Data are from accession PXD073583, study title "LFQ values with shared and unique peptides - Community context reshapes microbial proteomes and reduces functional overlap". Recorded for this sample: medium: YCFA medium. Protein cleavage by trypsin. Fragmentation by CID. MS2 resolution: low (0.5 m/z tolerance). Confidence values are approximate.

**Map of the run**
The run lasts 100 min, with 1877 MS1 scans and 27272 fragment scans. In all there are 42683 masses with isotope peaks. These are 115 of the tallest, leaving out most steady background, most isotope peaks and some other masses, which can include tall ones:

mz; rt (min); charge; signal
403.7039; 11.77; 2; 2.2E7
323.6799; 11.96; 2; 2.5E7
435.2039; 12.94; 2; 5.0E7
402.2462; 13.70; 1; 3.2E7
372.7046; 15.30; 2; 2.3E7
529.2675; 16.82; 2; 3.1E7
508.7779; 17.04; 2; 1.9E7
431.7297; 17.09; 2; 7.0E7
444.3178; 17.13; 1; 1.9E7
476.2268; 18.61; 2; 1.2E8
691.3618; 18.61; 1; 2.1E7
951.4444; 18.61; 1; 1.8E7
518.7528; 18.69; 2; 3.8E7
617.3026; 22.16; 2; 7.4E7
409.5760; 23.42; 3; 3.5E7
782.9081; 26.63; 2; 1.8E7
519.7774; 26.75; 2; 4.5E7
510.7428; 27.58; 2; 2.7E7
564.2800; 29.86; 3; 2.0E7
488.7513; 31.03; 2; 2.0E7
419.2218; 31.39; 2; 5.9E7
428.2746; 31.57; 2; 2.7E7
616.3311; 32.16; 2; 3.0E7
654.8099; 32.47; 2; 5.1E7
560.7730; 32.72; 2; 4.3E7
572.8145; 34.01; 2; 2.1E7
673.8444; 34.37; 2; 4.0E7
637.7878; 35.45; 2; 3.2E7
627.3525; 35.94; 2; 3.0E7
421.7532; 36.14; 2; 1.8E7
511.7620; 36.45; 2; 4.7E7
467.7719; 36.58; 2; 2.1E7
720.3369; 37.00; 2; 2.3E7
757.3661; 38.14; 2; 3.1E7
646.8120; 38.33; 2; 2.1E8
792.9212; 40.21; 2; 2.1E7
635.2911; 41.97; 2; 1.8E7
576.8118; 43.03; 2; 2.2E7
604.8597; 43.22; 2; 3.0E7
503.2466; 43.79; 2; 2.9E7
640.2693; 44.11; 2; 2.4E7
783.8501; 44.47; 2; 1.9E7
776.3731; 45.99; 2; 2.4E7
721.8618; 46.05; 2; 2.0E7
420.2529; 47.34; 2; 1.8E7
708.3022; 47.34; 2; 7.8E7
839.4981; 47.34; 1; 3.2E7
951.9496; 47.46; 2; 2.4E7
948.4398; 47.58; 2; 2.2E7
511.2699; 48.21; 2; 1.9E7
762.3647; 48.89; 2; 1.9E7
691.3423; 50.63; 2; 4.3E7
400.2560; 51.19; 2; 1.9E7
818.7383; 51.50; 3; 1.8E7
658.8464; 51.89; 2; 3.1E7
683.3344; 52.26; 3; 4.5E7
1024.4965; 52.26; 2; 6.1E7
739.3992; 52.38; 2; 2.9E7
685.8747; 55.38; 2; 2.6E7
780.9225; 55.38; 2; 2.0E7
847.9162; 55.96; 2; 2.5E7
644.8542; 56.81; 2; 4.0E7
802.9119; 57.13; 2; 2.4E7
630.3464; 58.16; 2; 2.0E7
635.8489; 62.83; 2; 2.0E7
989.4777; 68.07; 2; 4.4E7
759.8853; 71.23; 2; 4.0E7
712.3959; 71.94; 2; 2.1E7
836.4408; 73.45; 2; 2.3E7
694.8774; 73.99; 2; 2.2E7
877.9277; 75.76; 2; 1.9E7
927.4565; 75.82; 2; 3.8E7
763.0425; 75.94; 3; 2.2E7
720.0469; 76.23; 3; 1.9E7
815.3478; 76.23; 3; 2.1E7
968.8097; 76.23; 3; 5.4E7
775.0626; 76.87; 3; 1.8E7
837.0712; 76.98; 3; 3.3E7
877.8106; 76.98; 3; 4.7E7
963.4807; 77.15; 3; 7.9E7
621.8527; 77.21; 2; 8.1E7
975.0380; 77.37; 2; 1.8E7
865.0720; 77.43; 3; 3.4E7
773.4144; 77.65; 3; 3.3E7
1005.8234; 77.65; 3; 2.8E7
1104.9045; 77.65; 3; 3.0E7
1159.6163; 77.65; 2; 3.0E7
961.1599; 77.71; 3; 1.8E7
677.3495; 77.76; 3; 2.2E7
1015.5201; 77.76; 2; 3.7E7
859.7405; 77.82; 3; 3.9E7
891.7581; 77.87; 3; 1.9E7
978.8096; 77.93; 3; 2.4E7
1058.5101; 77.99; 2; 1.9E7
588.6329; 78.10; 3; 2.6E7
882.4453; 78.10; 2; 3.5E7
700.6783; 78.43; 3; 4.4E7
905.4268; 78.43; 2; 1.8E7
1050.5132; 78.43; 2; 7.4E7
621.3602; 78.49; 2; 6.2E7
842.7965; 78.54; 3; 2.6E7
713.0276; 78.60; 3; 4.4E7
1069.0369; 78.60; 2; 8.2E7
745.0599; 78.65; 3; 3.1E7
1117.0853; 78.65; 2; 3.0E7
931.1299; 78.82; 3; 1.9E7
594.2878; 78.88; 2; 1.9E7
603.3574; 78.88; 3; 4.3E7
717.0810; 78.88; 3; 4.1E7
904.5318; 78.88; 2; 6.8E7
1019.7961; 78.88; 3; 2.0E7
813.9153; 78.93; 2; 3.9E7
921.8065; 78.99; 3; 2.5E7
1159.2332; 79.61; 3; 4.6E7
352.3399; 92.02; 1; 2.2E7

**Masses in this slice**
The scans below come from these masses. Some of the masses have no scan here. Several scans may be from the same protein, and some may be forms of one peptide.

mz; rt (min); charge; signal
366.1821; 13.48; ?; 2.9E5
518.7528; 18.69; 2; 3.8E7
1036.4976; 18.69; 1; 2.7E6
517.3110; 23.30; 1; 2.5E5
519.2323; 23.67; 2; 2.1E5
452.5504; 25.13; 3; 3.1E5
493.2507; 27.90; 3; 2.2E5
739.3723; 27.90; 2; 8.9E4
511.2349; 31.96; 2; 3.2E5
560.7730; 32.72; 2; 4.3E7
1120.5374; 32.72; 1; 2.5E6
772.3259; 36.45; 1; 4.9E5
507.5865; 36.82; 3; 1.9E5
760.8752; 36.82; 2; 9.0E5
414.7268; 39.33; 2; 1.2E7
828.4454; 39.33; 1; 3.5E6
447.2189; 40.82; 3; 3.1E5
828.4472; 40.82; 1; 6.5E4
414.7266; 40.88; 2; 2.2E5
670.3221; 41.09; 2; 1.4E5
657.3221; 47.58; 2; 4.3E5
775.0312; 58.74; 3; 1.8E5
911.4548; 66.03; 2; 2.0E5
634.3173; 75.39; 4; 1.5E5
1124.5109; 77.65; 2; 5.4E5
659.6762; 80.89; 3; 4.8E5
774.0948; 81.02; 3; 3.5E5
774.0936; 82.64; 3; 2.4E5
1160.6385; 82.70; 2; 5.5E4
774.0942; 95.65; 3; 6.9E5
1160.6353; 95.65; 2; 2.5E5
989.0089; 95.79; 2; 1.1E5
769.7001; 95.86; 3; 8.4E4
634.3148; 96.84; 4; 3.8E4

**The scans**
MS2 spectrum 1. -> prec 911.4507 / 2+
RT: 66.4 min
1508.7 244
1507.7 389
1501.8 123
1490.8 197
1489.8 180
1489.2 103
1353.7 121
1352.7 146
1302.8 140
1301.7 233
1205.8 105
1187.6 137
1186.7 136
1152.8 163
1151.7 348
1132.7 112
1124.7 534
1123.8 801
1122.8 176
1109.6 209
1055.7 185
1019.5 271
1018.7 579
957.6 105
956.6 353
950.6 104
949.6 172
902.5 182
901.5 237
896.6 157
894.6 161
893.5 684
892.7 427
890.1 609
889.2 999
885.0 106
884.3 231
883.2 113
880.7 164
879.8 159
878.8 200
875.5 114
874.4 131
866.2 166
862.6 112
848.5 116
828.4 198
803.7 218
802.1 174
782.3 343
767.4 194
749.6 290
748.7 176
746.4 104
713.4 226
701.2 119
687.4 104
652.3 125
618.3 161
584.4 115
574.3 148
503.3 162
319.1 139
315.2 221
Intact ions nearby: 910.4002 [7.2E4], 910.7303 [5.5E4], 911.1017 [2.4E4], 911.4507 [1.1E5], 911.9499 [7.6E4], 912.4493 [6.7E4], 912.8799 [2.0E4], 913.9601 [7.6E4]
Proposed peptide: EEYVDMVKDGILDPAK (almost certain)
Annotation: y3 315.2; b5-H2O 618.3; y7 713.4; b6 767.4; y14(2+) 782.3; y8 828.4; b7-H2O 848.5; y9 956.6; y9 iso1 957.6; y10 1055.7; b9 1109.6; y11 1186.7; y12 1301.7; y12 iso1 1302.8; b13-NH3 1490.8; b13 1507.7; b13 iso1 1508.7

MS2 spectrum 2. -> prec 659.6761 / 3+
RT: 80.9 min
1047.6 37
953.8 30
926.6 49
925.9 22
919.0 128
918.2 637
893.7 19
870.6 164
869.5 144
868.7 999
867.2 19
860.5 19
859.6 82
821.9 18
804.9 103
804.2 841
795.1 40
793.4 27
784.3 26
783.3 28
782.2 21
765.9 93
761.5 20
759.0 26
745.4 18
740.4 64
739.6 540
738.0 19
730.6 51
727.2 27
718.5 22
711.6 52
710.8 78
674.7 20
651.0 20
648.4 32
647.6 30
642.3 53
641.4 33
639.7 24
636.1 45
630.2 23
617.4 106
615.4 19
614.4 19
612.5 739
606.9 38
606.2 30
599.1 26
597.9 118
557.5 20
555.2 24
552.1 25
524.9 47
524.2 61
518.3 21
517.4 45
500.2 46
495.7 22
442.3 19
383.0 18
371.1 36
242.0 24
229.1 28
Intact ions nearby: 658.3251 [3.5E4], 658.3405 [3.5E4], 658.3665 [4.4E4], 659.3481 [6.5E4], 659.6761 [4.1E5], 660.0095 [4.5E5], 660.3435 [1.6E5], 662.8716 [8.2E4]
Proposed peptide: AAVEEGIIFGGGSAYIHASK (almost certain)
Annotation: b3 242.0; b4 371.1; b5 500.2; y11(2+) 524.2; y12(2+) 597.9; y18(3+) 612.5; y14(2+) 710.8; y6 718.5; y15(2+) 739.6; b8 783.3; y16(2+) 804.2; y17-H2O(2+) or y8-NH3 859.6; y17(2+) 868.7; y18(2+) 918.2; y19(2+) 953.8; y11 1047.6

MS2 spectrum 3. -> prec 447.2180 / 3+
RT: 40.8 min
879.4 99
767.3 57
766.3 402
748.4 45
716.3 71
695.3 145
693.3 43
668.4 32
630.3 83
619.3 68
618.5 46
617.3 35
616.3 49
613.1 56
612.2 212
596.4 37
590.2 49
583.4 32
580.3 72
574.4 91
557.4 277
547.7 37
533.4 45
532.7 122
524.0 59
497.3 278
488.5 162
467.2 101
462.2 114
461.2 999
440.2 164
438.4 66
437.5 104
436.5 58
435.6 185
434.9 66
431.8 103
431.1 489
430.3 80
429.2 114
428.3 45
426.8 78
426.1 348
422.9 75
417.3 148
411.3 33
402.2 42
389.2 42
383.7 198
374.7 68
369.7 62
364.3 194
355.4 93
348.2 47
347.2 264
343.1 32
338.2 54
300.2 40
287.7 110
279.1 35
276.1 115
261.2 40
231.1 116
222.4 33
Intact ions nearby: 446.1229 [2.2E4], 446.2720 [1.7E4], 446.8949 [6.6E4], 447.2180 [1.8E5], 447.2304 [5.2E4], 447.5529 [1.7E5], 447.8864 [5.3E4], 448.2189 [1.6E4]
Proposed peptide: YRMEDALNATR (almost certain)
Annotation: y2 276.1; y5(2+) 287.7; y3 347.2; b6(2+) 383.7; b7-H2O(2+) 431.1; b7(2+) 440.2; y4 461.2; y4 iso1 462.2; b8(2+) 497.3; b9(2+) 532.7; y5 574.4; b4 580.3; b10(2+) 583.4; b5 695.3; b6 766.3; b6 iso1 767.3; b7 879.4

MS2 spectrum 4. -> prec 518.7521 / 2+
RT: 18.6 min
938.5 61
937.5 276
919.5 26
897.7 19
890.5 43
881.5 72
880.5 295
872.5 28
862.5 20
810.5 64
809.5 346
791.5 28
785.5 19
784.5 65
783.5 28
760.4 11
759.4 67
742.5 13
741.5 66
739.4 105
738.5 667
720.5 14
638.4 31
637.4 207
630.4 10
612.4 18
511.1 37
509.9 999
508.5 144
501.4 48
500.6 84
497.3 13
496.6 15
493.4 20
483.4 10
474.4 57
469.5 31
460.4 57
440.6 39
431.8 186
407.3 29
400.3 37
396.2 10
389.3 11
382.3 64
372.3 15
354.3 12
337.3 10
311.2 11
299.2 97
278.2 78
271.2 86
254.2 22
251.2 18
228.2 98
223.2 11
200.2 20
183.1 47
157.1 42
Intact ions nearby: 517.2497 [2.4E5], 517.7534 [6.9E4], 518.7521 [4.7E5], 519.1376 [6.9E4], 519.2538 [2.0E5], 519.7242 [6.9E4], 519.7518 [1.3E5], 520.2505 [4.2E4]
Proposed peptide: VGAATETEMK (almost certain)
Annotation: b2 157.1; b3 228.2; a4 271.2; y2 278.2; b4 299.2; b5-H2O 382.3; b5 400.3; y3 407.3; y8-H2O(2+) 431.8; y9(2+) 469.5; a6 501.4; y4 508.5; precursor-H2O(2+) 509.9; b7 630.4; y5 637.4; y5 iso1 638.4; y6 738.5; y6 iso1 739.4; b8-H2O 741.5; b8-H2O iso1 742.5; b8 759.4; b8 iso1 760.4; y7-H2O 791.5; y7 809.5; y7 iso1 810.5; b9-H2O 872.5; y8 880.5; y8 iso1 881.5; b9 890.5; y9-H2O 919.5; y9 937.5; y9 iso1 938.5

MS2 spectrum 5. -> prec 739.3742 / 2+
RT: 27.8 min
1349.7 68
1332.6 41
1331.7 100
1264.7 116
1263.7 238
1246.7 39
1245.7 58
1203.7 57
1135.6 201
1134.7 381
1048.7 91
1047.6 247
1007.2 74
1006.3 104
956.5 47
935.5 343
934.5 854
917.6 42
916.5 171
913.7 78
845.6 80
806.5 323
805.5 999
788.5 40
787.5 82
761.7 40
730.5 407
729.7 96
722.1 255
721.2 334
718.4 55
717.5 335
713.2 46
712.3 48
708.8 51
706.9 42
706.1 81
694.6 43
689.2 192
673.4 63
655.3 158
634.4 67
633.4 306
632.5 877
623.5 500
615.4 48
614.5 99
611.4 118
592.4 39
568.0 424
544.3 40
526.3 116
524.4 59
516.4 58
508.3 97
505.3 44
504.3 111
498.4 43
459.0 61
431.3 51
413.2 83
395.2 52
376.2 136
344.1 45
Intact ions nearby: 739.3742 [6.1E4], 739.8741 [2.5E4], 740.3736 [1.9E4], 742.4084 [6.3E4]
Proposed peptide: TLESLEGDEKTGAK (almost certain)
Annotation: b3 344.1; y4 376.2; b4-H2O 413.2; b4 431.3; y5 504.3; y5 iso1 505.3; a5 516.4; y10(2+) 524.4; b5-H2O 526.3; b5 544.3; y11(2+) 568.0; y12-H2O(2+) 623.5; y12(2+) 632.5; y6 633.4; y6 iso1 634.4; b6-H2O 655.3; b6 673.4; y13(2+) 689.2; precursor-H2O(2+) 730.5; y8-H2O 787.5; y8 805.5; y8 iso1 806.5; b8 845.6; y9-H2O 916.5; y9-H2O iso1 917.6; y9 934.5; y9 iso1 935.5; b9-H2O 956.5; y10 1047.6; y10 iso1 1048.7; y11 1134.7; y11 iso1 1135.6; b11 1203.7; y12-H2O 1245.7; y12 1263.7; y12 iso1 1264.7; b13 1331.7; b13 iso1 1332.6

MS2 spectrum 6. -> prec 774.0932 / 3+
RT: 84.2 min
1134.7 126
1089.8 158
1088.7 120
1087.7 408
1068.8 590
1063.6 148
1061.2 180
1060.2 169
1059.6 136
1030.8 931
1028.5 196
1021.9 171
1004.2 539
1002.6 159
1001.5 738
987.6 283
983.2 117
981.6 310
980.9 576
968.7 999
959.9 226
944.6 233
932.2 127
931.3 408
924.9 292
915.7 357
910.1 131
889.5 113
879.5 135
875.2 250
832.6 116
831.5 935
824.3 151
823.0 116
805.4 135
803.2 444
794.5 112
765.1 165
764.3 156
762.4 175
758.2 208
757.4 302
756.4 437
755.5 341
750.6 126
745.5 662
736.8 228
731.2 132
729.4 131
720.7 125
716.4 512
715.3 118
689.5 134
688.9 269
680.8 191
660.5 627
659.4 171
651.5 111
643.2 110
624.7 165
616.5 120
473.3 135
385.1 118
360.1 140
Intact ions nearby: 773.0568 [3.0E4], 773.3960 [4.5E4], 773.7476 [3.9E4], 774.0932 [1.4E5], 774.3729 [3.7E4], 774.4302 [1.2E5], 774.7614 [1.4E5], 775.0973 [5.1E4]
Proposed peptide: ALEAPLFHIAANAGLDGSVIVNK (almost certain)
Annotation: y3 360.1; b4 385.1; y4 473.3; b12(2+) 624.7; b13-H2O(2+) 651.5; y6 659.4; b13(2+) 660.5; b14(2+) 688.9; y7 716.4; b15(2+) 745.5; y22(3+) 750.6; b16(2+) 803.2; y8 831.5; y8 iso1 832.6; b18(2+) 875.2; b8 879.5; b19-H2O(2+) 915.7; b19(2+) 924.9; y9 944.6; y19(2+) 968.7; b20(2+) 980.9; y10 1001.5; y10 iso1 1002.6; y20(2+) 1004.2; b21(2+) 1030.8; b10 1063.6; y21(2+) 1068.8; b22(2+) 1087.7; b11 1134.7

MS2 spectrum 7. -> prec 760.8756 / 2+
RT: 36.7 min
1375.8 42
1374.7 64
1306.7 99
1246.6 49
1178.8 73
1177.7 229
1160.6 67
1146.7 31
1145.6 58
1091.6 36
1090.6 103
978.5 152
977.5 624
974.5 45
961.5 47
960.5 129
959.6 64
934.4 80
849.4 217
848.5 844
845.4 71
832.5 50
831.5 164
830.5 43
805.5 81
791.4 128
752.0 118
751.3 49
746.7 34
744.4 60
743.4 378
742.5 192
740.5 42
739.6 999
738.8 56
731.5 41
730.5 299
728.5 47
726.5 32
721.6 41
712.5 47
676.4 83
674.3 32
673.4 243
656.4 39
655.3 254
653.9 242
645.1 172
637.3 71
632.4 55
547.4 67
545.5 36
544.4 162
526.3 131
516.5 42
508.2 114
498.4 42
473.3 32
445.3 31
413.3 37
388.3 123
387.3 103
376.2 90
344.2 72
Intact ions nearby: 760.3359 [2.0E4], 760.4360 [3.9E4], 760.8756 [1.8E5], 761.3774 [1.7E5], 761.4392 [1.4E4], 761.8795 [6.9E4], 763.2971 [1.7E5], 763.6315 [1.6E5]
Compared with scan 5, this peptide measures about 43.00 Da heavier. Shared peaks include that scan's b3, b5, b6, b8 and y4. Moved by the same mass: scan 5's b11 to 1246.6, b13 to 1374.7, y5 to 547.4, y6 to 676.4, y8 to 848.5.
Proposed peptide: TLESLEGDEK(carb)TGAK (highly likely)
Annotation: b3 344.2; y4 376.2; y7-H2O(2+) 387.3; b4-H2O 413.3; a5 516.5; b5-H2O 526.3; b5 544.4; b5 iso1 545.5; y5 547.4; y12-H2O(2+) 645.1; y12(2+) 653.9; b6-H2O 655.3; b6 673.4; b6 iso1 674.3; y6 676.4; b7-H2O 712.5; b7 730.5; b7 iso1 731.5; precursor-H2O(2+) 752.0; y7 791.4; y8-H2O 830.5; y8-NH3 831.5; y8-NH3 iso1 832.5; b8 845.4; y8 848.5; y8 iso1 849.4; y9-H2O 959.6; y9-NH3 960.5; y9-NH3 iso1 961.5; b9 974.5; y9 977.5; y9 iso1 978.5; y10 1090.6; y10 iso1 1091.6; b10 1145.6; b10 iso1 1146.7; y11-NH3 1160.6; y11 1177.7; y11 iso1 1178.8; b11 1246.6; y12 1306.7; b13 1374.7; b13 iso1 1375.8

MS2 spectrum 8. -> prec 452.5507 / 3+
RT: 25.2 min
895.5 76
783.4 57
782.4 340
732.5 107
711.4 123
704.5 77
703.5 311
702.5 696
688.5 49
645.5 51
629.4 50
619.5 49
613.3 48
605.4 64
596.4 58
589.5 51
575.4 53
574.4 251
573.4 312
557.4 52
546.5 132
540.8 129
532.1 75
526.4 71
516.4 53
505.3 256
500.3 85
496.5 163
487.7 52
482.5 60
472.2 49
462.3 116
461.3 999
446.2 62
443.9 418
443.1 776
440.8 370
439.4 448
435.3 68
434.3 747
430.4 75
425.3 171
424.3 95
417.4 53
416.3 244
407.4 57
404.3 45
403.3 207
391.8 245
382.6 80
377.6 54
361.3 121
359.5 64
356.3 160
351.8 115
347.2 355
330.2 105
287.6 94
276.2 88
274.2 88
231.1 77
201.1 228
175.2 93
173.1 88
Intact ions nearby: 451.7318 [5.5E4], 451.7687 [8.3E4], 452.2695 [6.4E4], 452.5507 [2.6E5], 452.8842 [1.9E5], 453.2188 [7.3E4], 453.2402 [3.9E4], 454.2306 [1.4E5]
Compared with scan 3, this peptide measures about 16.00 Da heavier. Shared peaks include that scan's y2, y3, y4 and y5(2+). Moved by the same mass, divided by the ion's charge: scan 3's b4 to 596.4, b5 to 711.4, b6 to 782.4, b6(2+) to 391.8, b7 to 895.5.
Proposed peptide: YRM(ox)EDALNATR (almost certain)
Annotation: y1 175.2; y2 276.2; y5(2+) 287.6; y3-NH3 330.2; y3 347.2; b5(2+) 356.3; b6(2+) 391.8; b7-H2O(2+) or a3 439.4; y4 461.3; y4 iso1 462.3; b8(2+) 505.3; b9(2+) 540.8; b4 596.4; y6 645.5; b5 711.4; b6 782.4; b6 iso1 783.4; b7 895.5

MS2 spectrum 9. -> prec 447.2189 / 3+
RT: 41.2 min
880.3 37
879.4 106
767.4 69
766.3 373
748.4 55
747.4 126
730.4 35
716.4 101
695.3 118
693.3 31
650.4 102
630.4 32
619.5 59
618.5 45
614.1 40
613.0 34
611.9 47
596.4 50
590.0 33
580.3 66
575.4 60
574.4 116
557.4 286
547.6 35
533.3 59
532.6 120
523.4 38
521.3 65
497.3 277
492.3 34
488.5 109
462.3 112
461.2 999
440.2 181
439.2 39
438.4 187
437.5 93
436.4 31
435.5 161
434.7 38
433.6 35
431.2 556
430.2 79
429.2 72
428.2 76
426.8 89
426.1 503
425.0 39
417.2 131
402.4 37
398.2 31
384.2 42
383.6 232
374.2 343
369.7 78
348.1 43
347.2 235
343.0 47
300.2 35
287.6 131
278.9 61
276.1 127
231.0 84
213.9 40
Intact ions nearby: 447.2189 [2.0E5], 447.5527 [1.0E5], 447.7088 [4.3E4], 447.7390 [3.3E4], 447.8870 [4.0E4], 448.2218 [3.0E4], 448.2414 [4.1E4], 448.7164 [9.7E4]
The same precursor as scan 3 and at about the same time. Recurring here: that scan's b7, b7(2+), b8(2+), b9(2+), y2, y3, y4 and y5(2+).
Proposed peptide: YRMEDALNATR (almost certain)
Annotation: y4(2+) 231.0; y2 276.1; y5(2+) 287.6; y3 347.2; b6(2+) 383.6; b7-H2O(2+) 431.2; b7(2+) 440.2; y4 461.2; y4 iso1 462.3; b8(2+) 497.3; b9(2+) 532.6; y5 or b10-H2O(2+) 574.4; b4 580.3; b5 695.3; b6 766.3; b6 iso1 767.4; b7 879.4; b7 iso1 880.3

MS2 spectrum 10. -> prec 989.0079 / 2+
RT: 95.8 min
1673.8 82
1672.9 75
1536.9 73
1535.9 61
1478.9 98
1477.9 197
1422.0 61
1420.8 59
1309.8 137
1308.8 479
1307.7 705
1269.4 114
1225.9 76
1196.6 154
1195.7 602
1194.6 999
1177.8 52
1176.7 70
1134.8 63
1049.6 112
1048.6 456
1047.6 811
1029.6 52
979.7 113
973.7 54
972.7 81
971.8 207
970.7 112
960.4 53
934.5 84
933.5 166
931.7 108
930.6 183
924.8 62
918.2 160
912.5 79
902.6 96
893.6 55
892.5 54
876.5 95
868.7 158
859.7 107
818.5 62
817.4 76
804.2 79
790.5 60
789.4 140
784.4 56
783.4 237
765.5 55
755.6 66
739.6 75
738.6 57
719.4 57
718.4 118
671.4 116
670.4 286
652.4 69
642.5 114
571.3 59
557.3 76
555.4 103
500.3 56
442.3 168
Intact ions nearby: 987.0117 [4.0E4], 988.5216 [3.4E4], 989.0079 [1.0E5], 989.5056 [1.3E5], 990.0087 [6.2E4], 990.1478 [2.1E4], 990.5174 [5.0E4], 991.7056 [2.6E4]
Same neutral mass as scan 2, at another charge, but 15 min later. Recurring here: that scan's b5, b8, y6, y11, y15(2+), y16(2+), y17(2+) and y18(2+).
Proposed peptide: AAVEEGIIFGGGSAYIHASK (almost certain)
Annotation: y4 442.3; b5 500.3; y5 555.4; b6 557.3; a7 642.5; b7-H2O 652.4; b7 670.4; b7 iso1 671.4; y6 718.4; y6 iso1 719.4; y15(2+) 739.6; a8 755.6; b8-H2O 765.5; b8 783.4; b8 iso1 784.4; y7 789.4; y7 iso1 790.5; y16(2+) 804.2; y17(2+) 868.7; y8 876.5; a9 902.6; b9-H2O 912.5; y18(2+) 918.2; b9 930.6; b9 iso1 931.7; y9 933.5; y9 iso1 934.5; y11-H2O 1029.6; y11 1047.6; y11 iso1 1048.6; y12-H2O 1176.7; y12-H2O iso1 1177.8; y12 1194.6; y12 iso1 1195.7; y13 1307.7; y13 iso1 1308.8; y14 1420.8; y14 iso1 1422.0; y15 1477.9; y15 iso1 1478.9; b16 1535.9; b17 1672.9; b17 iso1 1673.8

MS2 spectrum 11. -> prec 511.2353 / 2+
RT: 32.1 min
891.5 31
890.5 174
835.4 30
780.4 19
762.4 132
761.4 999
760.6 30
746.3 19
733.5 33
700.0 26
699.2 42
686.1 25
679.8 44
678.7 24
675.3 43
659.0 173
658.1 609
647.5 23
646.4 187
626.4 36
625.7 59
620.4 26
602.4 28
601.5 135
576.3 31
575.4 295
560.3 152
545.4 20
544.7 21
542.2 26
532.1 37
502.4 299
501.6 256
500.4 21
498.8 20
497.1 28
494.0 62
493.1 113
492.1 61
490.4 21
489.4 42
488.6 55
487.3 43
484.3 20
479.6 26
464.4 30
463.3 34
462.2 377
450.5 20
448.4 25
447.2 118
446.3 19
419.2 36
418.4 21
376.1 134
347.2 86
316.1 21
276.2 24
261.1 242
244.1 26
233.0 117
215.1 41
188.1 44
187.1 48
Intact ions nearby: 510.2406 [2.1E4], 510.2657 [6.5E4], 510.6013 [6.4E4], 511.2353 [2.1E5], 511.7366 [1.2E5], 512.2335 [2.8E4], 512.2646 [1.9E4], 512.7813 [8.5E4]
Proposed peptide: MEDALN(deam)ATR (almost certain)
Annotation: a2 233.0; b2 261.1; y2 276.2; y3 347.2; b3 376.1; a4 419.2; b4 447.2; b4 iso1 448.4; y4 462.2; y4 iso1 463.3; precursor-H2O(2+) 502.4; b5-H2O 542.2; b5 560.3; y5 575.4; y5 iso1 576.3; y6 646.4; y6 iso1 647.5; b6 675.3; b7 746.3; y7 761.4; y7 iso1 762.4; y8 890.5; y8 iso1 891.5

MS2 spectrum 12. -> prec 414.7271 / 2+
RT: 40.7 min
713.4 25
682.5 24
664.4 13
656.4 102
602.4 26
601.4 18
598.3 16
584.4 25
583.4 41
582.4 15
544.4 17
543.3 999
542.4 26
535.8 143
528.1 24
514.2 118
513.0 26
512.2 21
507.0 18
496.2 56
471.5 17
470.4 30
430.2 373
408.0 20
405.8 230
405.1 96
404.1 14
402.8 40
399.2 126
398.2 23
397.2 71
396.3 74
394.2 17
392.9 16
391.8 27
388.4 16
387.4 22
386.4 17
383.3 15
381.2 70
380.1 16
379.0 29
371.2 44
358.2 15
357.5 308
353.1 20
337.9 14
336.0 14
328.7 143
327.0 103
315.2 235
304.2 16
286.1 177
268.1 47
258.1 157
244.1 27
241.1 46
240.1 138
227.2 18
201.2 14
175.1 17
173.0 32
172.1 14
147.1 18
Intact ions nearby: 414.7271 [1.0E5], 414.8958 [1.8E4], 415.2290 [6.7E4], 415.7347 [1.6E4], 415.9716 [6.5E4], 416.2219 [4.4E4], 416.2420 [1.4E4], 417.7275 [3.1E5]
Compared with scan 1, this peptide measures about 993.45 Da lighter. Shared peaks include scan 1's y3 and y7. Shifted by that mass: that scan's b13 to 514.2 (b5 here).
Proposed peptide: DGILDPAK (almost certain)
Annotation: b2 173.0; a3 258.1; b3-H2O 268.1; b3 286.1; y3 315.2; y6(2+) 328.7; y7(2+) 357.5; a4 371.2; b4-H2O 381.2; b4 399.2; precursor-H2O(2+) 405.8; y4 430.2; b5-H2O 496.2; b5 514.2; y5 543.3; y5 iso1 544.4; y6 656.4; b7 682.5; y7 713.4

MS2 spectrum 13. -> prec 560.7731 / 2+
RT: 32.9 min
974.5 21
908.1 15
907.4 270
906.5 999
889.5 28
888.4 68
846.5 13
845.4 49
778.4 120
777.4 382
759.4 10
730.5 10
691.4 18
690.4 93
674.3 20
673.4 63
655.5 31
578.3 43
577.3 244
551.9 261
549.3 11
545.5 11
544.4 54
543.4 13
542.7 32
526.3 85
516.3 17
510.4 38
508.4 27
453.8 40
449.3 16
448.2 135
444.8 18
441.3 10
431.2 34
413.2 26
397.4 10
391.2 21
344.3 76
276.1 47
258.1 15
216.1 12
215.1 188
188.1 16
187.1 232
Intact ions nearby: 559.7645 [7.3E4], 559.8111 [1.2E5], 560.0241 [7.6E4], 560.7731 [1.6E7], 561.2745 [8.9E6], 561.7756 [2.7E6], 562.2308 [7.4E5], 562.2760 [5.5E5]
Against scan 5, this peptide measures about 357.20 Da lighter. Recurring here: scan 5's b3, b5, b6 and b8. Shifted by that mass: scan 5's b13 to 974.5 (b9 here), y6 to 276.1 (y2 here), y8 to 448.2 (y4 here), y9 to 577.3 (y5 here), y10 to 690.4 (y6 here).
Proposed peptide: TLESLEGDEK (almost certain)
Annotation: a2 187.1; b2 215.1; y2 276.1; b3 344.3; y3 391.2; b4-H2O 413.2; y4 448.2; y4 iso1 449.3; y8(2+) 453.8; y9(2+) 510.4; b5-H2O 526.3; b5 544.4; b5 iso1 545.5; precursor-H2O(2+) 551.9; y5 577.3; y5 iso1 578.3; b6-H2O 655.5; b6 673.4; b6 iso1 674.3; y6 690.4; y6 iso1 691.4; y7-H2O 759.4; y7 777.4; y7 iso1 778.4; b8 845.4; b8 iso1 846.5; y8-H2O 888.4; y8 906.5; y8 iso1 907.4; b9 974.5

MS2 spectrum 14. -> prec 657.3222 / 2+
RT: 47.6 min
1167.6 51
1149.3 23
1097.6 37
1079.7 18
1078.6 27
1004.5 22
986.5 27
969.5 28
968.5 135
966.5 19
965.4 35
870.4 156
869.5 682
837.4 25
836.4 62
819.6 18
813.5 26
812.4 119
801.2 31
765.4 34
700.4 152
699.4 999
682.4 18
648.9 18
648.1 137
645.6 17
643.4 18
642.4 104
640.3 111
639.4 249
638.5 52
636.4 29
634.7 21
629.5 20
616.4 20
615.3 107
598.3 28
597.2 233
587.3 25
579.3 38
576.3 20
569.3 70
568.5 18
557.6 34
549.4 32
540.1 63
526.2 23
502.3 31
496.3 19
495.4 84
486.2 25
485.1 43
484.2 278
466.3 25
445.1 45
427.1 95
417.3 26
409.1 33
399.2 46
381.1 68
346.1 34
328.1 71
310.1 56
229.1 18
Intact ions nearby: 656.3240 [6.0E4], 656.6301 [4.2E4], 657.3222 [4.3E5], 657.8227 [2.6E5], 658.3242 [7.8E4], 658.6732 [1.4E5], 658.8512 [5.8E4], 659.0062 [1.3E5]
Proposed peptide: ESEVGIGFNAYK (almost certain)
Annotation: y2 310.1; b3-H2O 328.1; b3 346.1; y3 381.1; a4 417.3; b4-H2O 427.1; b4 445.1; b5-H2O 484.2; b5-H2O iso1 485.1; y4 495.4; y4 iso1 496.3; b5 502.3; y10(2+) 549.4; a6 587.3; b6-H2O 597.2; b6-H2O iso1 598.3; b6 615.3; b6 iso1 616.4; y5 642.4; y5 iso1 643.4; precursor-H2O(2+) 648.1; y6-NH3 682.4; y6 699.4; y6 iso1 700.4; y7 812.4; y7 iso1 813.5; y8 869.5; y8 iso1 870.4; y9 968.5; y9 iso1 969.5; b10-H2O 986.5; b10 1004.5; y10 1097.6

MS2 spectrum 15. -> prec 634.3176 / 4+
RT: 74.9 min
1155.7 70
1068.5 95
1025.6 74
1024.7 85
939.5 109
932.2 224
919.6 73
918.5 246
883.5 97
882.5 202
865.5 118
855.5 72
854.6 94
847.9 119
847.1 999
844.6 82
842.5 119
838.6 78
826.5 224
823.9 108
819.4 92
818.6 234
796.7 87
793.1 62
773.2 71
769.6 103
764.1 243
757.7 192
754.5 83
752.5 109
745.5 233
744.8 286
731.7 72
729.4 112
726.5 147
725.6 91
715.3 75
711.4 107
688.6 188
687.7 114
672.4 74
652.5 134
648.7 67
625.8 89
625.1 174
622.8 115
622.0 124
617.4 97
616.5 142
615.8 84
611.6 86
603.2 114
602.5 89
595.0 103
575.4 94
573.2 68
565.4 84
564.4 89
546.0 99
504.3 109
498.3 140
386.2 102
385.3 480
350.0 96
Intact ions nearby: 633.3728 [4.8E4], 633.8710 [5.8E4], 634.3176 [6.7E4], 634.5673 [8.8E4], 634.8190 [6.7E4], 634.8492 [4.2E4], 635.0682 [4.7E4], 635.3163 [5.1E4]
Proposed peptide: VKESEVGIGFNAYKEEYVDMVK (almost certain)
Annotation: b5 573.2; b12(2+) 616.5; y10(2+) 652.5; b6 672.4; y11(2+) 687.7; b7-H2O 711.4; b7 729.4; y12(2+) 744.8; y6 754.5; y13(2+) 818.6; b15(2+) 826.5; b8 842.5; y14(2+) 847.1; y16(2+) 932.2

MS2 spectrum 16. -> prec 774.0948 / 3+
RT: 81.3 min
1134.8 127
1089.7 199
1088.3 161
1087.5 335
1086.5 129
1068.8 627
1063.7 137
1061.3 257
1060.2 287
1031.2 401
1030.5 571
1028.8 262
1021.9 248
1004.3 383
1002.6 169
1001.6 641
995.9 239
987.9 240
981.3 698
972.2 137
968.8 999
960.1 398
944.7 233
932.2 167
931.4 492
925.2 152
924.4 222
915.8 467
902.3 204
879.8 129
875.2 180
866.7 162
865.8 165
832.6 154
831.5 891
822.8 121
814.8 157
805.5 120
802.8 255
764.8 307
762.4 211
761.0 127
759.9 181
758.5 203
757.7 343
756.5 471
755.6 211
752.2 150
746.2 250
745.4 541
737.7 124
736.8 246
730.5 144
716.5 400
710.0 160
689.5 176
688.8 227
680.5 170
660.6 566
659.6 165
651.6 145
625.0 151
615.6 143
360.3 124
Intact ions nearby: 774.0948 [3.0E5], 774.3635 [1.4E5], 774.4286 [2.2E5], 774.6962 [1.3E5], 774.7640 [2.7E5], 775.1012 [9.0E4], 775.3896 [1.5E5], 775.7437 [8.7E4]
Same precursor as scan 6, but 3 min earlier. The peaks in common include that scan's y6, y7, y8, y9, y10, y19(2+), y20(2+) and y21(2+).
Proposed peptide: ALEAPLFHIAANAGLDGSVIVNK (almost certain)
Annotation: y3 360.3; b12(2+) 625.0; y6 659.6; b13(2+) 660.6; b14(2+) 688.8; y7 716.5; b15(2+) 745.4; b16(2+) 802.8; y8 831.5; y8 iso1 832.6; b18(2+) 875.2; b19(2+) 924.4; y9 944.7; y19(2+) 968.8; b20-H2O(2+) 972.2; b20(2+) 981.3; y10 1001.6; y10 iso1 1002.6; y20(2+) 1004.3; b21(2+) 1030.5; b10 1063.7; y21(2+) 1068.8; b22(2+) 1087.5; b11 1134.8

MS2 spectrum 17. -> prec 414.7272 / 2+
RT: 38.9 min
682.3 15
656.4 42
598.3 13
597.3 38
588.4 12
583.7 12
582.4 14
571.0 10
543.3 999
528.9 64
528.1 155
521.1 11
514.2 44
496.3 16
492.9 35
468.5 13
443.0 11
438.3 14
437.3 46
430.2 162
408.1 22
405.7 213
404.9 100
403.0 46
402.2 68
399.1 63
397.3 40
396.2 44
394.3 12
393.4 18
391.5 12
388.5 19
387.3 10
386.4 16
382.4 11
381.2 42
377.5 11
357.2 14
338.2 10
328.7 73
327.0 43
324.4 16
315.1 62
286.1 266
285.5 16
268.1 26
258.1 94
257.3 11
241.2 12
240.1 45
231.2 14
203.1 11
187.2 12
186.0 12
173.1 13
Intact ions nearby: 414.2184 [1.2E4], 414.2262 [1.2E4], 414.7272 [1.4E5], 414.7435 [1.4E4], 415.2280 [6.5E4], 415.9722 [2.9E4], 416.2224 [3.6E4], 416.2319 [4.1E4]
The same precursor as scan 12, but 2 min earlier. Shared peaks include that scan's b3, b4, b5, y3, y4, y5, y6 and y6(2+).
Proposed peptide: DGILDPAK (almost certain)
Annotation: a3 258.1; b3-H2O 268.1; b3 286.1; y3 315.1; y6(2+) 328.7; b4-H2O 381.2; b4 399.1; precursor-H2O(2+) 405.7; y4 430.2; b5 514.2; y5 543.3; y6 656.4

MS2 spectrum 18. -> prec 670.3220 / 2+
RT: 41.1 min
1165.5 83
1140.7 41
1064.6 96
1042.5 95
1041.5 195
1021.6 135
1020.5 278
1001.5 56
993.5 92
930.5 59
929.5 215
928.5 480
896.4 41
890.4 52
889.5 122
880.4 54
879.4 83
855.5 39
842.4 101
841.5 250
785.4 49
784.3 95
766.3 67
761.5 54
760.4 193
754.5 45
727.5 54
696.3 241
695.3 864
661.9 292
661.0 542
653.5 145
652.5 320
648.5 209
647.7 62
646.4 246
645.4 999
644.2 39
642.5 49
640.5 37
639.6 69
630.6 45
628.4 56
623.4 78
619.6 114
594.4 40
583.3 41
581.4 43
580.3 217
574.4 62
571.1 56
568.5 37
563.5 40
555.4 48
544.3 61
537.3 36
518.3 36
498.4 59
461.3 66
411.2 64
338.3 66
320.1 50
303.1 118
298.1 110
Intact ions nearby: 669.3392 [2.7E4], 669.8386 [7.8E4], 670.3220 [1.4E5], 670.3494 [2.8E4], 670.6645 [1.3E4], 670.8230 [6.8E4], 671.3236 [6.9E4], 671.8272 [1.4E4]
Same neutral mass as scan 3, in a different charge state and at about the same time. The peaks in common include scan 3's b4, b5, b6, b7, y4 and y5.
Proposed peptide: YRMEDALNATR (almost certain)
Annotation: b2-NH3 303.1; b2 320.1; y4 461.3; y5 574.4; b4 580.3; b4 iso1 581.4; y6-NH3 628.4; y6 645.4; y6 iso1 646.4; precursor-H2O(2+) 661.0; b5 695.3; b5 iso1 696.3; y7 760.4; y7 iso1 761.5; b6 766.3; b7 879.4; b7 iso1 880.4; y8 889.5; y8 iso1 890.4; b8 993.5; y9 1020.5; y9 iso1 1021.6; b9 1064.6; b10 1165.5

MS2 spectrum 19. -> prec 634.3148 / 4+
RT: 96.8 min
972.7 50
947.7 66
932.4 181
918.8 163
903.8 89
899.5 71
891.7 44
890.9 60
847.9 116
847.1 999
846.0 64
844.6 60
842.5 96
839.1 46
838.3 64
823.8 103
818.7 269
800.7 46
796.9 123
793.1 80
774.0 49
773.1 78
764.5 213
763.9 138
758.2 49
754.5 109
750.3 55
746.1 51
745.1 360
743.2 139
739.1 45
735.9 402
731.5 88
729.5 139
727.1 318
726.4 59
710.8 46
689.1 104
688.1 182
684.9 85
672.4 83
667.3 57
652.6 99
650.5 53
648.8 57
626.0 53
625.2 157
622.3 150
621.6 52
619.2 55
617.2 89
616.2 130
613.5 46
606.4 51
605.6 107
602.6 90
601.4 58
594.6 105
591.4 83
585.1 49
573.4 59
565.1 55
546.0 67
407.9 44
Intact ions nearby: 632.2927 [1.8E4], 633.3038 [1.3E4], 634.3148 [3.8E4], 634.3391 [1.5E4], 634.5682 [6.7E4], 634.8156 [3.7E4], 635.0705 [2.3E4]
The same precursor as scan 15, but 22 min later. Recurring here: scan 15's b8, y6, y10(2+), y11(2+), y12(2+), y13(2+), y14(2+) and y16(2+).
Proposed peptide: VKESEVGIGFNAYKEEYVDMVK (almost certain)
Annotation: y5 591.4; b16(3+) 594.6; y10(2+) 652.6; b6 672.4; y11(2+) 688.1; y19(3+) 727.1; b7 729.5; y12-H2O(2+) 735.9; y12(2+) 745.1; y6 754.5; y13(2+) 818.7; b8 842.5; y14(2+) 847.1; b9 899.5; y15(2+) 903.8; y16(2+) 932.4

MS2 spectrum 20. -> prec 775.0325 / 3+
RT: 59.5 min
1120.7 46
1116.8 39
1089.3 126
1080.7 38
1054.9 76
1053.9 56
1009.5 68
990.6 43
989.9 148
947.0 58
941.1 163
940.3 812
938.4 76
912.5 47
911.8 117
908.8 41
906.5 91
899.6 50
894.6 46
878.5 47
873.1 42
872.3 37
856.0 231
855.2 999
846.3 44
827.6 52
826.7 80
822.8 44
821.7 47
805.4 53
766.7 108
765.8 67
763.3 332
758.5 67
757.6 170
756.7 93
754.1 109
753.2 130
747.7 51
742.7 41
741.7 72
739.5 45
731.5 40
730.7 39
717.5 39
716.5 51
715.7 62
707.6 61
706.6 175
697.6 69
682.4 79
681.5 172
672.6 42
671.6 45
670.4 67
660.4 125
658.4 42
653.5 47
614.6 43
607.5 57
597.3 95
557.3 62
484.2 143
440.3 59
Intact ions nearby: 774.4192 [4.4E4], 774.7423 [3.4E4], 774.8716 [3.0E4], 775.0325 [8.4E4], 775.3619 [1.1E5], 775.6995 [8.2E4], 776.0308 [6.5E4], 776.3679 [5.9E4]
Proposed peptide: ESEVGIGFNAYKEEYVDM(ox)VK (almost certain)
Annotation: b5-H2O 484.2; b6-H2O 597.3; y10(2+) 660.4; y12(2+) 753.2; y13(2+) 826.7; y14(2+) 855.2; y15(2+) 911.8; y16(2+) 940.3; y17(2+) 989.9; b19(2+) 1089.3

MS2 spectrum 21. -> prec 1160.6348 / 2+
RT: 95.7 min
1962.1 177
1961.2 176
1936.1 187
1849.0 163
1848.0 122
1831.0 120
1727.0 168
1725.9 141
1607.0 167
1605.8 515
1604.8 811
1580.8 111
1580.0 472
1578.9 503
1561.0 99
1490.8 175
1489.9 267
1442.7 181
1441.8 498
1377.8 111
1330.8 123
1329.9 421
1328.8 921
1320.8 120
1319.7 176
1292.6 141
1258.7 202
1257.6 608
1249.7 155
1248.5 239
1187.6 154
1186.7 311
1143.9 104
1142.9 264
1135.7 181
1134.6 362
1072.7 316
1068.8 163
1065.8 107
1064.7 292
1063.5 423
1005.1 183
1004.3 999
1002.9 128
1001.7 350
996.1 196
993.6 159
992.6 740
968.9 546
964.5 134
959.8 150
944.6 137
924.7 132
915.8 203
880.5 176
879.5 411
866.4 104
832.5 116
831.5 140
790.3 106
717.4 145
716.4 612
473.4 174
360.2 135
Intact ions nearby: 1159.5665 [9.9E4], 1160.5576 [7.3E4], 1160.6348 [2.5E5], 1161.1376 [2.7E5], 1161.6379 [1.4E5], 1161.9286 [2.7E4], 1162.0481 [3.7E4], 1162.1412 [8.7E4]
The same neutral mass as scan 6, at another charge, but 11 min later. Recurring here: scan 6's y4, y7, y8, y9, y10, y19(2+), y20(2+) and y21(2+).
Proposed peptide: ALEAPLFHIAANAGLDGSVIVNK (almost certain)
Annotation: y3 360.2; y4 473.4; y7 716.4; y7 iso1 717.4; y16(2+) 790.3; y8 831.5; b8 879.5; b8 iso1 880.5; b19(2+) 924.7; y9 944.6; a9 964.5; y19(2+) 968.9; b9 992.6; b9 iso1 993.6; y10 1001.7; y20(2+) 1004.3; b10 1063.5; b10 iso1 1064.7; y21(2+) 1068.8; y11 1072.7; b11 1134.6; b11 iso1 1135.7; y12 1186.7; y12 iso1 1187.6; y13 1257.6; y13 iso1 1258.7; b13 1319.7; b13 iso1 1320.8; y14 1328.8; y14 iso1 1329.9; y15 1441.8; y15 iso1 1442.7; b15 1489.9; b15 iso1 1490.8; y16 1578.9; y16 iso1 1580.0; b16 1604.8; b16 iso1 1605.8; y17 1725.9; y17 iso1 1727.0; b19-NH3 1831.0; b19 1848.0; b19 iso1 1849.0; y19 1936.1; b20 1961.2; b20 iso1 1962.1

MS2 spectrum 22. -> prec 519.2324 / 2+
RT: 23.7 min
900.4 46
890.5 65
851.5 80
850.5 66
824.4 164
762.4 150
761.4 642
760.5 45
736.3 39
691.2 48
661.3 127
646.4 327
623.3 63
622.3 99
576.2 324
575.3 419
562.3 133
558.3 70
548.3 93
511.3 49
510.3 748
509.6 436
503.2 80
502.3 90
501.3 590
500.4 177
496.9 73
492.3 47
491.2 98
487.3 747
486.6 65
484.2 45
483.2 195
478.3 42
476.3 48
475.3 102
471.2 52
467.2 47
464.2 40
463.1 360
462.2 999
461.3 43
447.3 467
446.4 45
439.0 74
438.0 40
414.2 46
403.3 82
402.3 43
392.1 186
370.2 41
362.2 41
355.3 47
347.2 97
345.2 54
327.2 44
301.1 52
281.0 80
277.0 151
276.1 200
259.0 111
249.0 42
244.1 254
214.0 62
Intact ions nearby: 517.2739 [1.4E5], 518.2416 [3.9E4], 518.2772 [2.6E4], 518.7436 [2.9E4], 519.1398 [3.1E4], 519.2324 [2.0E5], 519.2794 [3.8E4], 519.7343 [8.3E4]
Against scan 11, the neutral mass is about 15.99 Da heavier. Shared peaks include that scan's y2, y3, y4, y5, y6, y7 and y8. Moved by the same mass: scan 11's b3 to 392.1, b6 to 691.2, b7 to 762.4.
Proposed peptide: M(ox)EDALN(deam)ATR (almost certain)
Annotation: a2 249.0; b2-H2O 259.0; y2 276.1; y3 347.2; b3 392.1; y4 462.2; precursor-H2O(2+) 510.3; a5 548.3; y5 575.3; y6 646.4; b6 691.2; y7 761.4; b7 762.4; y8 890.5

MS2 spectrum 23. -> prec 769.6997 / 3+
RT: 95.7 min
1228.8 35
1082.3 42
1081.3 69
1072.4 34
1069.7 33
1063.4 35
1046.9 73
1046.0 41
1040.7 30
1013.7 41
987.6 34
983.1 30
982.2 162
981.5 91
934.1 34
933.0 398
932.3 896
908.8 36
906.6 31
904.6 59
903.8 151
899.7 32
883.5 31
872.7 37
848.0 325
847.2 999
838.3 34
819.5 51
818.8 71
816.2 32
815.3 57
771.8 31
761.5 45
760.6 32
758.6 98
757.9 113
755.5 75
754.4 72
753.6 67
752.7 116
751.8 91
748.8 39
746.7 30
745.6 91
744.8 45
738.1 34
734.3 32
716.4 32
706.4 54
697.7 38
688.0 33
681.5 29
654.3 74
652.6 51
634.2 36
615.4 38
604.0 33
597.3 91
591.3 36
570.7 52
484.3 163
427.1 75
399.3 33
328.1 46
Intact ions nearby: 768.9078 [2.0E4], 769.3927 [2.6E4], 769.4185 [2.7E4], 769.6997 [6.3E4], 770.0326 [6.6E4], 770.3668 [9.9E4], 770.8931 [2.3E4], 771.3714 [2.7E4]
Compared with scan 20, this peptide measures about 16.00 Da lighter. Shifted by that mass, divided by the ion's charge: that scan's y14(2+) to 847.2, y15(2+) to 903.8, y16(2+) to 932.3, y17(2+) to 981.5.
Proposed peptide: ESEVGIGFNAYKEEYVDMVK (almost certain)
Annotation: b3-H2O 328.1; b4-H2O 427.1; b5-H2O 484.3; y5 591.3; b6-H2O 597.3; b6 615.4; y11(2+) 688.0; y6 754.4; b8 819.5; y14(2+) 847.2; y7 883.5; y15(2+) 903.8; y16(2+) 932.3; y17(2+) 981.5; y18(2+) 1046.0

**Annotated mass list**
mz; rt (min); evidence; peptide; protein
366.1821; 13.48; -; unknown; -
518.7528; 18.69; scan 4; VGAATETEMK; groEL
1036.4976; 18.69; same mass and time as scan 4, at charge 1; VGAATETEMK; groEL
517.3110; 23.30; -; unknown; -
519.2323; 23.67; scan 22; M(ox)EDALN(deam)ATR; groEL
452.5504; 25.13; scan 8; YRM(ox)EDALNATR; groEL
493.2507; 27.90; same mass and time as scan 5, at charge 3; TLESLEGDEKTGAK; groEL
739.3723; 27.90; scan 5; TLESLEGDEKTGAK; groEL
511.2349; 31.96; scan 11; MEDALN(deam)ATR; groEL
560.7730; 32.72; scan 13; TLESLEGDEK; groEL
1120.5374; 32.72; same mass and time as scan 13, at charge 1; TLESLEGDEK; groEL
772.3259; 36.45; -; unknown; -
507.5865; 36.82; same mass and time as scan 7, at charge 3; TLESLEGDEK(carb)TGAK; groEL
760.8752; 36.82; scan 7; TLESLEGDEK(carb)TGAK; groEL
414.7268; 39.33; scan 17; DGILDPAK; groEL
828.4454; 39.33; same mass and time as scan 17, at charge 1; DGILDPAK; groEL
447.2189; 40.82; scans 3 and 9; YRMEDALNATR; groEL
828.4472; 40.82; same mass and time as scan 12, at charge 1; DGILDPAK; groEL
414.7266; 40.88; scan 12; DGILDPAK; groEL
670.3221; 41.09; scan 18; YRMEDALNATR; groEL
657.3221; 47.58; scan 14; ESEVGIGFNAYK; groEL
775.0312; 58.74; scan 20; ESEVGIGFNAYKEEYVDM(ox)VK; groEL
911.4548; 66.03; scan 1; EEYVDMVKDGILDPAK; groEL
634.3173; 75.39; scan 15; VKESEVGIGFNAYKEEYVDMVK; groEL
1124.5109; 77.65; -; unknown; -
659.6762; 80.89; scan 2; AAVEEGIIFGGGSAYIHASK; groEL
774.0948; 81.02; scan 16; ALEAPLFHIAANAGLDGSVIVNK; groEL
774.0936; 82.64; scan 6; ALEAPLFHIAANAGLDGSVIVNK; groEL
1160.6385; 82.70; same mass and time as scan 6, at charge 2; ALEAPLFHIAANAGLDGSVIVNK; groEL
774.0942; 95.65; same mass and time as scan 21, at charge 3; ALEAPLFHIAANAGLDGSVIVNK; groEL
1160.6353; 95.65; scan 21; ALEAPLFHIAANAGLDGSVIVNK; groEL
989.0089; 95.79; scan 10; AAVEEGIIFGGGSAYIHASK; groEL
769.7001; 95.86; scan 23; ESEVGIGFNAYKEEYVDMVK; groEL
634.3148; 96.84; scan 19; VKESEVGIGFNAYKEEYVDMVK; groEL

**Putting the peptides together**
- Scans 1, 2, 3, 4, 5, 6, 7, 8, 9, 10, 11, 12, 13, 14, 15, 16, 17, 18, 19, 20, 21, 22 and 23: 12 peptides of Chaperonin GroEL (groEL, A0A1M5YVS5, Butyrivibrio fibrisolvens). These scans cover residues 379-388, 392-422, 427-440 and 445-497 of its 538 residues.